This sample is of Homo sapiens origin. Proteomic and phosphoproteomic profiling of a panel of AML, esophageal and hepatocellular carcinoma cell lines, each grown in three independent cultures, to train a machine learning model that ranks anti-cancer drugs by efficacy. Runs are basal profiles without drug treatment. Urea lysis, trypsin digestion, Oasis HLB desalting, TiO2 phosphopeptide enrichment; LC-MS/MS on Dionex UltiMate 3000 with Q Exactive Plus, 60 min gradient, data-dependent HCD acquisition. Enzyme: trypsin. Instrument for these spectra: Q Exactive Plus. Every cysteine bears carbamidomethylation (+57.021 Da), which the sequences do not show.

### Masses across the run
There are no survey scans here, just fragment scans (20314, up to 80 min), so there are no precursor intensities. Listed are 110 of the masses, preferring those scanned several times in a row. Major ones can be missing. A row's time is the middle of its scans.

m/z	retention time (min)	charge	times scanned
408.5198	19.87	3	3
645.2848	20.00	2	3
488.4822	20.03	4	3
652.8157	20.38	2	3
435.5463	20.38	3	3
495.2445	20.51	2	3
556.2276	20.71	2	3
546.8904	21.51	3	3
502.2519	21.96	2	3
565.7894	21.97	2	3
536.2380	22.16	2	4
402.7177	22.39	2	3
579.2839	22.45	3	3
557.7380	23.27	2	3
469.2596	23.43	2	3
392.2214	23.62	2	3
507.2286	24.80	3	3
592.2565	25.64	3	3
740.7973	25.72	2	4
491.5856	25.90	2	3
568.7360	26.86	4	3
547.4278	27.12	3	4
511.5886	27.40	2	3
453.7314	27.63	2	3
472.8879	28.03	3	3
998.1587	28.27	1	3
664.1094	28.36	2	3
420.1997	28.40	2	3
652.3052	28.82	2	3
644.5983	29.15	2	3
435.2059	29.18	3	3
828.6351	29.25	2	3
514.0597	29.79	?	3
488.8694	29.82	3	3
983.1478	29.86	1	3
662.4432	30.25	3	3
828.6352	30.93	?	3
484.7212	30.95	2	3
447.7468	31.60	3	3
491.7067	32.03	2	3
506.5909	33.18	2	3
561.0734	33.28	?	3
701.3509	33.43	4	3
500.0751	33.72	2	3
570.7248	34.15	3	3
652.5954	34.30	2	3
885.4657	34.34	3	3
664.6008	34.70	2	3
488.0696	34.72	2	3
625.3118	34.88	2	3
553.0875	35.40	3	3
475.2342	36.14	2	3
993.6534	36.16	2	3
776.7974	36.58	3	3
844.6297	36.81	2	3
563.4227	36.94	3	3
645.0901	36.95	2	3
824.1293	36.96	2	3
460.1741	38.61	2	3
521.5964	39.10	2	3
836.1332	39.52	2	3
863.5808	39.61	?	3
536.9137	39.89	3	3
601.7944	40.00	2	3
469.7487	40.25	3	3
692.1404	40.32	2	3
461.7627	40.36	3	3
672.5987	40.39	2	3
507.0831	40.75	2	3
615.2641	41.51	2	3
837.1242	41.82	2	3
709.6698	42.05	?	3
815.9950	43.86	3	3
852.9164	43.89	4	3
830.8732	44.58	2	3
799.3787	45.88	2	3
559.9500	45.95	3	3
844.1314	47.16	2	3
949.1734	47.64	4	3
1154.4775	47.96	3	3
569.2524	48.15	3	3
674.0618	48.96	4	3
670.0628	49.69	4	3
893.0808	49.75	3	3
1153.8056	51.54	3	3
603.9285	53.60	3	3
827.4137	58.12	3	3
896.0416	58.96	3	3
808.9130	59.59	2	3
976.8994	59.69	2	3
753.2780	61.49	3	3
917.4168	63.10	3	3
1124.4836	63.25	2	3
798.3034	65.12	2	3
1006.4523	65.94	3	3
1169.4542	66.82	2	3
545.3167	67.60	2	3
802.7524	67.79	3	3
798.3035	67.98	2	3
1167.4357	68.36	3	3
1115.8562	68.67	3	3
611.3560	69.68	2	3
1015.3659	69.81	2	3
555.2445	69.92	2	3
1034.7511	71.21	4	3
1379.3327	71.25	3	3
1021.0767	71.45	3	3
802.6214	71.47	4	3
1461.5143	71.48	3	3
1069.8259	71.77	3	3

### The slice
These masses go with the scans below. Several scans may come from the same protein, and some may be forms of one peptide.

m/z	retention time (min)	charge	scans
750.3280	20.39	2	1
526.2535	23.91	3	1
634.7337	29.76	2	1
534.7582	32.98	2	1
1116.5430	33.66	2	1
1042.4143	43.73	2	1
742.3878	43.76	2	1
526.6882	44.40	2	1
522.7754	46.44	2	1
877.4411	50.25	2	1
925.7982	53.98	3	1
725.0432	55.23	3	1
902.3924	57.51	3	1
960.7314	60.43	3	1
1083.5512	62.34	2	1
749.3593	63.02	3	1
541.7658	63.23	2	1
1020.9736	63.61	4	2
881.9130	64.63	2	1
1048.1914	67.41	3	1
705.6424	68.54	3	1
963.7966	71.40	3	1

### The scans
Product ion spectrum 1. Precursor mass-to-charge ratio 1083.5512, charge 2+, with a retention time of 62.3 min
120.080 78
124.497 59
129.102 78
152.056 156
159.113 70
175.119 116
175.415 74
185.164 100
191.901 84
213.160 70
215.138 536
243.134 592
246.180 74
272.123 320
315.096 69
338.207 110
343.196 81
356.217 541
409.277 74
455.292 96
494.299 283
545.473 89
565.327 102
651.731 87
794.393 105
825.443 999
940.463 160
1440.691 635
Candidate: EILVGDVGQTVDDPYATFVK
P(correct): 90%
Other candidates: -
From: Cofilin-1 (CFL1, P23528)
Labelled peaks: y2 = 246.180, y4 = 494.299, y5 = 565.327, y7 = 825.443, y8 = 940.463, y13 = 1440.691, b2 = 243.134, b3 = 356.217, b4 = 455.292, y1-18 = 129.102, b3-18 = 338.207, a2 = 215.138, LV-28 internal = 185.164, LV internal = 213.160, VGD internal = 272.123, imm(F) = 120.080

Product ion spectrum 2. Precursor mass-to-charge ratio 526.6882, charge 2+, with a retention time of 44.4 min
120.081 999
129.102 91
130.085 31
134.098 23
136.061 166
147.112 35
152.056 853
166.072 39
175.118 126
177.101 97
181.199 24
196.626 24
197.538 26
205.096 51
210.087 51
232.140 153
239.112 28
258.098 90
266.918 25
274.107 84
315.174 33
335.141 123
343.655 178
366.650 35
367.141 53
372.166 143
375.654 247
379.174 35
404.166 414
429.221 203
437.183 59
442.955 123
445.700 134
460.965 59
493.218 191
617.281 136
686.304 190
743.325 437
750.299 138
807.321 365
Candidate: FGS(ph)GMNM(ox)GR
P(correct): 99%
Other candidates: -
From: Heterogeneous nuclear ribonucleoprotein M (HNRNPM, P52272)
Labelled peaks: y1 = 175.118, y2 = 232.140, y3 = 379.174, y4 = 493.218, b2 = 205.096, y3-64 = 315.174, y4-64 = 429.221, y6-64 = 617.281, y7-98 = 750.299, y7-98^2 = 375.654, y8-98 = 807.321, y8-98^2 = 404.166, a2 = 177.101, imm(F) = 120.081

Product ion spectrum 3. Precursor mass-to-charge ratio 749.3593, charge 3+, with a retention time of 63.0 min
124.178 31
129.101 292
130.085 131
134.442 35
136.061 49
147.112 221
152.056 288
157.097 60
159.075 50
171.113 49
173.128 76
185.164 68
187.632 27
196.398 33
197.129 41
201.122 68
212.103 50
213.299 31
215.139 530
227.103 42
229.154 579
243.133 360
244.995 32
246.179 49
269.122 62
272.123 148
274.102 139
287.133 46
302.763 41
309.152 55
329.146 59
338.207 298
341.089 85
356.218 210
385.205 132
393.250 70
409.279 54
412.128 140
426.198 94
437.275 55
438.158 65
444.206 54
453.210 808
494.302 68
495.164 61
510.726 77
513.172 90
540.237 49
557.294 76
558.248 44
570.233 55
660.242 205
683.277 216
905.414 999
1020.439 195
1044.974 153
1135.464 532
Relative to scan 1, this peptide measures about 79.97 Da heavier. The peaks in common include that scan's b2, b3, y2 and y4. Shifted by that mass: that scan's y7 to 905.414, y8 to 1020.439.
Candidate: EILVGDVGQTVDDPY(ph)ATFVK
P(correct): 90%
Other candidates: -
From: Cofilin-1 (CFL1, P23528)
Labelled peaks: y1 = 147.112, y2 = 246.179, y3 = 393.250, y3^2 = 197.129, y4 = 494.302, y7 = 905.414, y7^2 = 453.210, y8 = 1020.439, y8^2 = 510.726, y9 = 1135.464, b2 = 243.133, b3 = 356.218, y1-18 = 129.101, y1-17 = 130.085, y2-17 = 229.154, y7-18^2 = 444.206, b3-18 = 338.207, b4-18 = 437.275, a2 = 215.139, VG internal = 157.097, TV-28 internal = 173.128, TV internal = 201.122, GQT-18 internal = 269.122, VGD internal = 272.123, GQT internal = 287.133, GDVG internal = 329.146, PY(ph) internal = 341.089, LVGD internal = 385.205, PY(ph)A internal = 412.128, PY(ph)AT internal = 513.172, PY(ph)ATF internal = 660.242

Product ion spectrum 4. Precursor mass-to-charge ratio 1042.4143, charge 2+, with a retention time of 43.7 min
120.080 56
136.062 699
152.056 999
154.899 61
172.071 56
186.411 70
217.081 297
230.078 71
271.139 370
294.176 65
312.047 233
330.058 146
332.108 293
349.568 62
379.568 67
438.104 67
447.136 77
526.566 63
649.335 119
Candidate: NGVIQHTGAAAEEFNDDT(ph)D
P(correct): 70%
Other candidates: NGVIQHT(ph)GAAAEEFNDDTD - 20%
From: E3 ubiquitin-protein ligase RNF139 (RNF139, Q8WU17)
Labelled peaks, assuming the first: b2 = 172.071, b3 = 271.139, b6 = 649.335, y2-98 = 217.081, y3-98 = 332.108, y4-98 = 447.136, imm(F) = 120.080

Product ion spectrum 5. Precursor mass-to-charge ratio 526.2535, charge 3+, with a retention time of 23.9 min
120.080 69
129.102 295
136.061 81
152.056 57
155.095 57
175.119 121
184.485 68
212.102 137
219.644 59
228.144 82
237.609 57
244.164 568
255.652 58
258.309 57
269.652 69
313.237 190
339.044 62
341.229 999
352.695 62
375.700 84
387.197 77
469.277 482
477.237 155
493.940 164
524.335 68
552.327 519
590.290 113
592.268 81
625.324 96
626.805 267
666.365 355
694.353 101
Candidate: RALPNNTSSS(ph)PQPK
P(correct): 70%
Other candidates: RALPNNTSS(ph)SPQPK - 15%; RALPNNTS(ph)SSPQPK - 10%
From: Cellular tumor antigen p53 (TP53, P04637)
Labelled peaks, assuming the first: y2 = 244.164, y4 = 469.277, b2 = 228.144, b3 = 341.229, b4^2 = 219.644, b5 = 552.327, b6 = 666.365, y1-18 = 129.102, y5-98^2 = 269.652, y6-98 = 625.324, b7-17^2 = 375.700, a3 = 313.237, PN internal = 212.102

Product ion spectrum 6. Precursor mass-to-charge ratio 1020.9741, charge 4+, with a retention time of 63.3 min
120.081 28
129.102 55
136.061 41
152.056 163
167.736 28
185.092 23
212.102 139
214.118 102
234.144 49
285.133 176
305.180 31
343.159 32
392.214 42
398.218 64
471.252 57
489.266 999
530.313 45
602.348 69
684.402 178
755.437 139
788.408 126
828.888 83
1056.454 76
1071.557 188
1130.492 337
Candidate: FHINWEDNTEKLEDAESSNPNLQSLLS(ph)TDALPSASK
P(correct): 60%
Other candidates: FHINWEDNTEKLEDAESSNPNLQSLLST(ph)DALPSASK - 20%; FHINWEDNTEKLEDAESSNPNLQS(ph)LLSTDALPSASK - 5%
From: Histone chaperone ASF1A (ASF1A, Q9Y294)
Labelled peaks, assuming the first: y2 = 234.144, y3 = 305.180, y4 = 392.214, y5 = 489.266, y6 = 602.348, y8 = 788.408, b2 = 285.133, b3 = 398.218, b8 = 1056.454, b13^2 = 828.888, b19^2 = 1130.492, y1-18 = 129.102, y5-18 = 471.252, y11-98 = 1071.557, PS internal = 185.092, NP internal = 212.102, PSAS internal = 343.159, imm(F) = 120.081

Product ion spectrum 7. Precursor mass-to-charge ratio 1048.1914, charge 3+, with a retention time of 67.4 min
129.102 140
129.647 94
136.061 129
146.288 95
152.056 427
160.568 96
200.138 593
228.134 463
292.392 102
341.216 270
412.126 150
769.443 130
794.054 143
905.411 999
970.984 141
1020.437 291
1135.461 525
Against scan 3, this peptide measures about 896.50 Da heavier. Shared peaks include that scan's y7, y8 and y9.
Candidate: NIILEEGKEILVGDVGQTVDDPY(ph)ATFVK
P(correct): 55%
Other candidates: -
From: Cofilin-1 (CFL1, P23528), if the peptide is right
Labelled peaks: y7 = 905.411, y8 = 1020.437, y9 = 1135.461, b2 = 228.134, b3 = 341.216, y1-18 = 129.102, a2 = 200.138, PY(ph)A internal = 412.126

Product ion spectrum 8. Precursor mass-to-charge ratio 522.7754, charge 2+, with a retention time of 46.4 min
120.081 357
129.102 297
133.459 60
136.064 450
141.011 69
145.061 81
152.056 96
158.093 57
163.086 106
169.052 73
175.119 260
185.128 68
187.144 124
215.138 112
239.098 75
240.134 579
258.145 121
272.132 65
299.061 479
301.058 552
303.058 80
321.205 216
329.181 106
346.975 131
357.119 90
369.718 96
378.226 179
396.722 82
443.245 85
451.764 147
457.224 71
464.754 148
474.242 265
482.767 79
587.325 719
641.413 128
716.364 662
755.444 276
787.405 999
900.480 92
Candidate: (carb)-TLAEINANR
P(correct): 90%
Other candidates: -
From: Isoform 2B of Cytoplasmic dynein 1 intermediate chain 2 (DYNC1I2, Q13409-2) (or a close relative)
Labelled peaks: y1 = 175.119, y4 = 474.242, y5 = 587.325, y6 = 716.364, y7 = 787.405, b1 = 145.061, b2 = 258.145, b3 = 329.181, y1-17 = 158.093, y2-17 = 272.132, b2-18 = 240.134, LA internal = 185.128

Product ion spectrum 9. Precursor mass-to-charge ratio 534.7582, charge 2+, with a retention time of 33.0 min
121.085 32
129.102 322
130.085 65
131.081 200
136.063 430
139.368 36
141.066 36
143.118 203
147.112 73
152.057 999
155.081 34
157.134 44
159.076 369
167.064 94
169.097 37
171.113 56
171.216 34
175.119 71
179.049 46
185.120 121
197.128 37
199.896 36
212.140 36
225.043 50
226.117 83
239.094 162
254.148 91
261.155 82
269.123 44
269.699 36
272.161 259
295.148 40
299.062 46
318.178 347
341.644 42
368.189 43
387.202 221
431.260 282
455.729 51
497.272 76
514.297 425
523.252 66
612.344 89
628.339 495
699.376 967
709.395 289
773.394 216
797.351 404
Candidate: TGIANT(ph)LGNK
P(correct): 99%
Other candidates: -
From: Phosphatidylinositol 3,4,5-trisphosphate 5-phosphatase 1 (INPP5D, Q92835) (or a close relative)
Labelled peaks: y1 = 147.112, y2 = 261.155, y3 = 318.178, y4 = 431.260, y7 = 797.351, b2 = 159.076, b3 = 272.161, y1-18 = 129.102, y1-17 = 130.085, y5-98 = 514.297, y6-98 = 628.339, y7-98 = 699.376, b2-18 = 141.066, b3-18 = 254.148, a2 = 131.081, GI-28 internal = 143.118, GI internal = 171.113

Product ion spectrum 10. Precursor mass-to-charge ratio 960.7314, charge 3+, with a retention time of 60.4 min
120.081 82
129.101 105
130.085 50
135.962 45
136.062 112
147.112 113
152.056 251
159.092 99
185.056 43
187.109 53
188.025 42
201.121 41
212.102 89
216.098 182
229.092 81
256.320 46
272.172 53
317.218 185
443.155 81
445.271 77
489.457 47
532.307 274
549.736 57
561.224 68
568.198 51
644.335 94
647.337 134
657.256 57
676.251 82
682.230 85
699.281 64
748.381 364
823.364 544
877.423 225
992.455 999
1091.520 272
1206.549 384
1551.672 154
Candidate: NNS(ph)DGGTAWISQESFDVDETDSGAGLK
P(correct): 40%
Other candidates: NNSDGGT(ph)AWISQESFDVDETDSGAGLK - 20%; NNSDGGTAWIS(ph)QESFDVDETDSGAGLK - 15%; NNSDGGTAWISQES(ph)FDVDETDSGAGLK - 10%
From: DNA fragmentation factor subunit alpha (DFFA, O00273)
Labelled peaks, assuming the first: y1 = 147.112, y3 = 317.218, y5 = 445.271, y6 = 532.307, y7 = 647.337, y8 = 748.381, y9 = 877.423, y10 = 992.455, y11 = 1091.520, y12 = 1206.549, b2 = 229.092, y1-18 = 129.101, y1-17 = 130.085, y15-18 = 1551.672, SQ internal = 216.098, imm(F) = 120.081, imm(W) = 159.092

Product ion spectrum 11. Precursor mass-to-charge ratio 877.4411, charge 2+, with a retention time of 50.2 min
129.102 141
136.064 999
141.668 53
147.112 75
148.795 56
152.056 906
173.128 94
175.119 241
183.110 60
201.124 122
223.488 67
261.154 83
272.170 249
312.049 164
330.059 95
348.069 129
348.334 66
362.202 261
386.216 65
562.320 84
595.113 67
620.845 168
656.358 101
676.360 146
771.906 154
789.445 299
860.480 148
Candidate: ISGSAS(ph)PTLAINTVTNK
P(correct): 95%
Other candidates: -
From: Forkhead box protein J3 (FOXJ3, Q9UPW0)
Labelled peaks: y1 = 147.112, y2 = 261.154, y3 = 362.202, y5 = 562.320, y6 = 676.360, y7 = 789.445, y8 = 860.480, b2 = 201.124, y1-18 = 129.102, y12-98^2 = 620.845, y13-98^2 = 656.358, y16-98^2 = 771.906, b2-18 = 183.110, a2 = 173.128

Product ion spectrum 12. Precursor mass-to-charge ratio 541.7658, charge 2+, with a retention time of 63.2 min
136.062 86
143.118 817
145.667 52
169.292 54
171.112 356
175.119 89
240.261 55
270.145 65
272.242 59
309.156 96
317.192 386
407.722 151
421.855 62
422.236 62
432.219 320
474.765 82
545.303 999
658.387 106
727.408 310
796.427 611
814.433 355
Candidate: GLSS(ph)ILDAAR
P(correct): 95%
Other candidates: -
From: Rho guanine nucleotide exchange factor 1 (ARHGEF1, Q92888)
Labelled peaks: y1 = 175.119, y3 = 317.192, y4 = 432.219, y5 = 545.303, y6 = 658.387, b2 = 171.112, y7-98 = 727.408, y8-98 = 814.433, y8-98^2 = 407.722, a2 = 143.118

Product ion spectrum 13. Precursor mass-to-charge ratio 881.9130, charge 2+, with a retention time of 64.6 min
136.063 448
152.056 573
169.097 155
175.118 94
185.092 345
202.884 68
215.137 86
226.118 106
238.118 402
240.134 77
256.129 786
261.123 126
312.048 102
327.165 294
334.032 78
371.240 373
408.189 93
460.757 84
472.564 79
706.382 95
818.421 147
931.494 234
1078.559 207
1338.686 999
Candidate: SPAAPYFLGSSFS(ph)PVR
P(correct): 65%
Other candidates: SPAAPYFLGS(ph)SFSPVR - 20%; SPAAPYFLGSS(ph)FSPVR - 15%
From: Wee1-like protein kinase (WEE1, P30291)
Labelled peaks, assuming the first: y1 = 175.118, y3 = 371.240, b2 = 185.092, b3 = 256.129, b4 = 327.165, y8-98 = 818.421, y9-98 = 931.494, y10-98 = 1078.559, y12-98 = 1338.686, b3-18 = 238.118, PA internal = 169.097, PAA internal = 240.134, PY internal = 261.123, PYF internal = 408.189

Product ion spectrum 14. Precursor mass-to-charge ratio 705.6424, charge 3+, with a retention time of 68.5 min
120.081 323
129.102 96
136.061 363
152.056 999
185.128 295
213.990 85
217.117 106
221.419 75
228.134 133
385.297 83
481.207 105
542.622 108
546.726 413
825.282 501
Candidate: LALGSFFDDGPGIY(ph)TSCSK
P(correct): 50%
Other candidates: -
From: IQCJ-SCHIP1 readthrough transcript protein (IQCJ-SCHIP1, B3KU38) (or a close relative), if the peptide is right
Labelled peaks: y4 = 481.207, y6 = 825.282, y9^2 = 546.726, b2 = 185.128, y1-18 = 129.102, y2-17 = 217.117, imm(F) = 120.081

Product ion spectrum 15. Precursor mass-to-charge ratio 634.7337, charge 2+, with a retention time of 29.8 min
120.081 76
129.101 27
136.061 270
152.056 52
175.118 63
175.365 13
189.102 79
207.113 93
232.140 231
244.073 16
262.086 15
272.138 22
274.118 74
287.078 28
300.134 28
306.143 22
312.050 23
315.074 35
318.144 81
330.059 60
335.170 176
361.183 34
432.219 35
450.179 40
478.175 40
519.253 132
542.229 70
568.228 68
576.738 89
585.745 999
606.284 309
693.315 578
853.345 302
Candidate: S(ph)FTCSSSAEGR
P(correct): 75%
Other candidates: SFT(ph)CSSSAEGR - 20%
From: Phosphatidylinositol 3,4,5-trisphosphate 5-phosphatase 1 (INPP5D, Q92835)
Labelled peaks, assuming the first: y1 = 175.118, y2 = 232.140, y3 = 361.183, y4 = 432.219, y5 = 519.253, y6 = 606.284, y7 = 693.315, y8 = 853.345, b2 = 315.074, y10-18^2 = 542.229, b3-98 = 318.144, b4-98 = 478.175, a2 = 287.078, precursor-98^2 = 585.745, TC-18 internal = 244.073, TC internal = 262.086, imm(F) = 120.081

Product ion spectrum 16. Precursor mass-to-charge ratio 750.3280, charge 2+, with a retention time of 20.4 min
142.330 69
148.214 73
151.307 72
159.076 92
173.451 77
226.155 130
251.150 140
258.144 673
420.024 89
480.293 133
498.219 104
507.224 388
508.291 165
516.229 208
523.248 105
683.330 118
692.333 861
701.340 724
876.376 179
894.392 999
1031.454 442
Candidate: SAVLHS(ph)QSSSSSSR
P(correct): 55%
Other candidates: SAVLHSQS(ph)SSSSSR - 15%; SAVLHSQSS(ph)SSSSR - 15%
From: Chromodomain-helicase-DNA-binding protein 1-like (CHD1L, Q86WJ1)
Labelled peaks, assuming the first: y5 = 523.248, b2 = 159.076, b3 = 258.144, b5 = 508.291, y9-98 = 894.392, y10-98 = 1031.454, y10-98^2 = 516.229, a5 = 480.293, precursor-98^2 = 701.340, LH internal = 251.150

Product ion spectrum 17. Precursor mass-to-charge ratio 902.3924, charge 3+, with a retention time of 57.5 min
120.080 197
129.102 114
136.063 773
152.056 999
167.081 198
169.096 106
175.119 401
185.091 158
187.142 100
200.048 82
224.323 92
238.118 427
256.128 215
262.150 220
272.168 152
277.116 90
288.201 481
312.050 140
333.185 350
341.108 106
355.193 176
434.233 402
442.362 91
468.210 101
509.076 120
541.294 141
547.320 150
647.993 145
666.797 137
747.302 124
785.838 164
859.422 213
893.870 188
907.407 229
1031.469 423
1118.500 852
Candidate: VTTEEFEAPMPSAVSGDDS(ph)QLTASR
P(correct): 90%
Other candidates: -
From: Biorientation of chromosomes in cell division protein 1-like 1 (BOD1L1, Q8NFC6)
Labelled peaks: y1 = 175.119, y2 = 262.150, y3 = 333.185, y4 = 434.233, y5 = 547.320, y15^2 = 785.838, b8 = 907.407, y8-98 = 859.422, y10-98 = 1031.469, y11-98 = 1118.500, PSA-18 internal = 238.118, PSA internal = 256.128, imm(F) = 120.080

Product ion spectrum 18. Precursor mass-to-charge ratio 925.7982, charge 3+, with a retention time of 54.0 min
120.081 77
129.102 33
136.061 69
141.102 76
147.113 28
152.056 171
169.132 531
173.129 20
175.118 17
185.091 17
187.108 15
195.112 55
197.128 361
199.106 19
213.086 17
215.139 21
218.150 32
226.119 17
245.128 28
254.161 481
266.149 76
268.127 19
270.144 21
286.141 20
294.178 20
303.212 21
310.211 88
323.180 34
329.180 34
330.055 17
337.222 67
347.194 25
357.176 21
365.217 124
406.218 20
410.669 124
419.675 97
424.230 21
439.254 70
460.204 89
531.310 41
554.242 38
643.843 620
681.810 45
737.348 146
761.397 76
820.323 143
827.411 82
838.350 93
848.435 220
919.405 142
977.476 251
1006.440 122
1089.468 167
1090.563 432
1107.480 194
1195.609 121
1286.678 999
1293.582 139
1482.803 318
Candidate: RPSTS(ph)QTVSTPAPVPVIESTEAIEAK
P(correct): 35%
Other candidates: RPS(ph)TSQTVSTPAPVPVIESTEAIEAK - 30%; RPST(ph)SQTVSTPAPVPVIESTEAIEAK - 15%
From: Nucleoprotein TPR (TPR, P12270)
Labelled peaks, assuming the first: y1 = 147.113, y2 = 218.150, y3 = 347.194, y5 = 531.310, y7 = 761.397, y8 = 848.435, y9 = 977.476, y10 = 1090.563, y12 = 1286.678, y12^2 = 643.843, y14 = 1482.803, b2 = 254.161, b7 = 838.350, b7^2 = 419.675, b12 = 1293.582, y1-18 = 129.102, y3-18 = 329.180, b3-18 = 323.180, b4-18 = 424.230, b7-18^2 = 410.669, b8-18 = 919.405, b8-18^2 = 460.204, b9-18 = 1006.440, b10-18 = 1107.480, b10-18^2 = 554.242, b12-98 = 1195.609, PV-28 internal = 169.132, PS internal = 185.091, VS internal = 187.108, PV internal = 197.128, TP internal = 199.106, PAP internal = 266.149, PST-18 internal = 268.127, TPA internal = 270.144, PST internal = 286.141, PVP internal = 294.178, PVI internal = 310.211, STPA internal = 357.176, PAPV internal = 365.217, PVIE internal = 439.254

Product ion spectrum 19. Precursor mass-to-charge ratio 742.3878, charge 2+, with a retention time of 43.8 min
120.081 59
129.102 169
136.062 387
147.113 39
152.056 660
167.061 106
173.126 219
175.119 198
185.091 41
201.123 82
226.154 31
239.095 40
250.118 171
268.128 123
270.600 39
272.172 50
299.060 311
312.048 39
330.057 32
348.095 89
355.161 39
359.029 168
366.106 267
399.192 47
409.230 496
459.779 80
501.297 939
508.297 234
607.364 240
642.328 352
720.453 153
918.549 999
Candidate: TVPST(ph)PTLVVPHR
P(correct): 95%
Other candidates: -
From: Nucleoprotein TPR (TPR, P12270)
Labelled peaks: y1 = 175.119, y3 = 409.230, y4 = 508.297, y5 = 607.364, y6 = 720.453, y8 = 918.549, y8^2 = 459.779, y11^2 = 642.328, b2 = 201.123, y9-98^2 = 501.297, a2 = 173.126, PS internal = 185.091, PST(ph)-18 internal = 348.095, PST(ph) internal = 366.106

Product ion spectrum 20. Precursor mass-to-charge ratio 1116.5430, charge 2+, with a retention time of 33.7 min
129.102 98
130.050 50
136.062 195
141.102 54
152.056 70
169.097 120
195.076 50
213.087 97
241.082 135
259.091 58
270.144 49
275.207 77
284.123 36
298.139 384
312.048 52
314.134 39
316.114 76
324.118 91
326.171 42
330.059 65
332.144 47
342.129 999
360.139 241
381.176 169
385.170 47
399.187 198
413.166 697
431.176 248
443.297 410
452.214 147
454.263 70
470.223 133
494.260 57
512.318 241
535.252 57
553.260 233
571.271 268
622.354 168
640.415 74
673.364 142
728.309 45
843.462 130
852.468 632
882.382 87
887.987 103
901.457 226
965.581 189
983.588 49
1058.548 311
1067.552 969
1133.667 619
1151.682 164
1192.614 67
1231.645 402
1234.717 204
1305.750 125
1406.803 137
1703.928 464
Candidate: (ac)-SETAPAETATPAPVEKS(ph)PAKK
P(correct): 99%
Other candidates: -
From: Histone H1.5 (H1-5, P16401)
Labelled peaks: y2 = 275.207, y4 = 443.297, y11 = 1231.645, y17^2 = 901.457, b1 = 130.050, b2 = 259.091, b3 = 360.139, b4 = 431.176, b7 = 728.309, y1-18 = 129.102, y5-98 = 512.318, y6-98 = 640.415, y9-98 = 965.581, y11-98 = 1133.667, y12-98 = 1234.717, y13-98 = 1305.750, y14-98 = 1406.803, y17-98 = 1703.928, y17-98^2 = 852.468, y18-98^2 = 887.987, b2-18 = 241.082, b3-18 = 342.129, b4-18 = 413.166, b9-18 = 882.382, a3 = 332.144, precursor-98^2 = 1067.552, AP-28 internal = 141.102, AP internal = 169.097, TAP internal = 270.144, PAE internal = 298.139, PVE internal = 326.171, ETAP internal = 399.187, PVEK internal = 454.263, PAETA internal = 470.223, PAPVE internal = 494.260, PAETAT internal = 571.271, PAPVEK internal = 622.354

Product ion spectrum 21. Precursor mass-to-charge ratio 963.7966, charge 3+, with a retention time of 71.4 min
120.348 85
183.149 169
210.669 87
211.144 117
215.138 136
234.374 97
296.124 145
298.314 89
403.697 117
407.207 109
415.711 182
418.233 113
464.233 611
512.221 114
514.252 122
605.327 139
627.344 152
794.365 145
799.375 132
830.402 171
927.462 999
Candidate: EAEALLQSM(ox)GLTPES(ph)PIVPPPMSPSSK
P(correct): 30%
Other candidates: EAEALLQSM(ox)GLT(ph)PESPIVPPPMSPSSK - 20%; EAEALLQS(ph)M(ox)GLTPESPIVPPPMSPSSK - 5%
From: Isoform 2B of Cytoplasmic dynein 1 intermediate chain 2 (DYNC1I2, Q13409-2), if the peptide is right
Labelled peaks, assuming the first: y4 = 418.233, y8 = 830.402, y8^2 = 415.711, y9 = 927.462, y9^2 = 464.233, b5 = 514.252, b6 = 627.344, PI-28 internal = 183.149, PI internal = 211.144, LT internal = 215.138

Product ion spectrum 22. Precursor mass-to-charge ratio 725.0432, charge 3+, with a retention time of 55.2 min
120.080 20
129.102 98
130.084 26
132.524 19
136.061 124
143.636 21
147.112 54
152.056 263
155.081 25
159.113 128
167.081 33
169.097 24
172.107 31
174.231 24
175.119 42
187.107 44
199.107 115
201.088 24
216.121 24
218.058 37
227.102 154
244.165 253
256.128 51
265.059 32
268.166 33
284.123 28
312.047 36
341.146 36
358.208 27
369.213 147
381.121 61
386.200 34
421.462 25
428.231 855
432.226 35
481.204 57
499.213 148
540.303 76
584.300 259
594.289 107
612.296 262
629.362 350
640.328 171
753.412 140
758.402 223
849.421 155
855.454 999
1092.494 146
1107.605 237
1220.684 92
Candidate: SVS(ph)LVKDEPGLLPEGGSALPK
P(correct): 85%
Other candidates: S(ph)VSLVKDEPGLLPEGGSALPK - 10%
From: NHS-like protein 2 (NHSL2, Q5HYW2)
Labelled peaks, assuming the first: y1 = 147.112, y2 = 244.165, y7 = 629.362, y8 = 758.402, y9 = 855.454, y9^2 = 428.231, b2 = 187.107, b10 = 1092.494, y1-18 = 129.102, b2-18 = 169.097, b3-98 = 256.128, b4-98 = 369.213, b11-98 = 1107.605, b11-18^2 = 594.289, b12-98 = 1220.684, a2 = 159.113, PG internal = 155.081, EP-28 internal = 199.107, EP internal = 227.102, PGL internal = 268.166, EPG internal = 284.123, PEGG internal = 341.146, PEGGSA internal = 499.213

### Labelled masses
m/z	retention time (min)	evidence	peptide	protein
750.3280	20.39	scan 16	SAVLHS(ph)QSSSSSSR (site uncertain)	CHD1L
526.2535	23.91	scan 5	RALPNNTSSS(ph)PQPK (site uncertain)	TP53
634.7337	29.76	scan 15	S(ph)FTCSSSAEGR (site uncertain)	INPP5D
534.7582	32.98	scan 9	TGIANT(ph)LGNK	INPP5D (or a close relative)
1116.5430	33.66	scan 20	(ac)-SETAPAETATPAPVEKS(ph)PAKK	H1-5
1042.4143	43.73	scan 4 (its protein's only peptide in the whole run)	NGVIQHTGAAAEEFNDDT(ph)D (site uncertain)	RNF139 (rests on one peptide)
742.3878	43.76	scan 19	TVPST(ph)PTLVVPHR	TPR
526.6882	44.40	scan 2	FGS(ph)GMNM(ox)GR	HNRNPM
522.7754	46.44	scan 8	(carb)-TLAEINANR	DYNC1I2 (or a close relative)
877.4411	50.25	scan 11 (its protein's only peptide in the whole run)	ISGSAS(ph)PTLAINTVTNK	FOXJ3 (rests on one peptide)
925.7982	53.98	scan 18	RPSTS(ph)QTVSTPAPVPVIESTEAIEAK (site uncertain)	TPR
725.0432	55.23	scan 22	SVS(ph)LVKDEPGLLPEGGSALPK (site uncertain)	NHSL2
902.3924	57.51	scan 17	VTTEEFEAPMPSAVSGDDS(ph)QLTASR	BOD1L1
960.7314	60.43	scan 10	NNS(ph)DGGTAWISQESFDVDETDSGAGLK (site uncertain)	DFFA
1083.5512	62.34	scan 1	EILVGDVGQTVDDPYATFVK	CFL1
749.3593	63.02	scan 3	EILVGDVGQTVDDPY(ph)ATFVK	CFL1
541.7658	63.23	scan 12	GLSS(ph)ILDAAR	ARHGEF1
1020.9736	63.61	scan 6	FHINWEDNTEKLEDAESSNPNLQSLLS(ph)TDALPSASK (site uncertain)	ASF1A
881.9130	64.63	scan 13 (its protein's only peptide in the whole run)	SPAAPYFLGSSFS(ph)PVR (site uncertain)	WEE1 (rests on one peptide)
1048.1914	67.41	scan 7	NIILEEGKEILVGDVGQTVDDPY(ph)ATFVK (uncertain)	CFL1, if the peptide is right
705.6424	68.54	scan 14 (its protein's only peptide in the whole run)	LALGSFFDDGPGIY(ph)TSCSK (uncertain)	IQCJ-SCHIP1 (or a close relative), if the peptide is right (rests on one peptide)
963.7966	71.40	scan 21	EAEALLQSM(ox)GLTPES(ph)PIVPPPMSPSSK (only a guess)	DYNC1I2, if the peptide is right

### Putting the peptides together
- Scans 9 and 15: 2 peptides of Phosphatidylinositol 3,4,5-trisphosphate 5-phosphatase 1 (INPP5D, Q92835). These scans cover residues 512-521 and 1085-1095 of its 1189 residues. 1 of the peptides could also come from a close relative.
- Scans 18 and 19: 2 peptides of Nucleoprotein TPR (TPR, P12270). These scans cover residues 644-669 and 2133-2145 of its 2363 residues.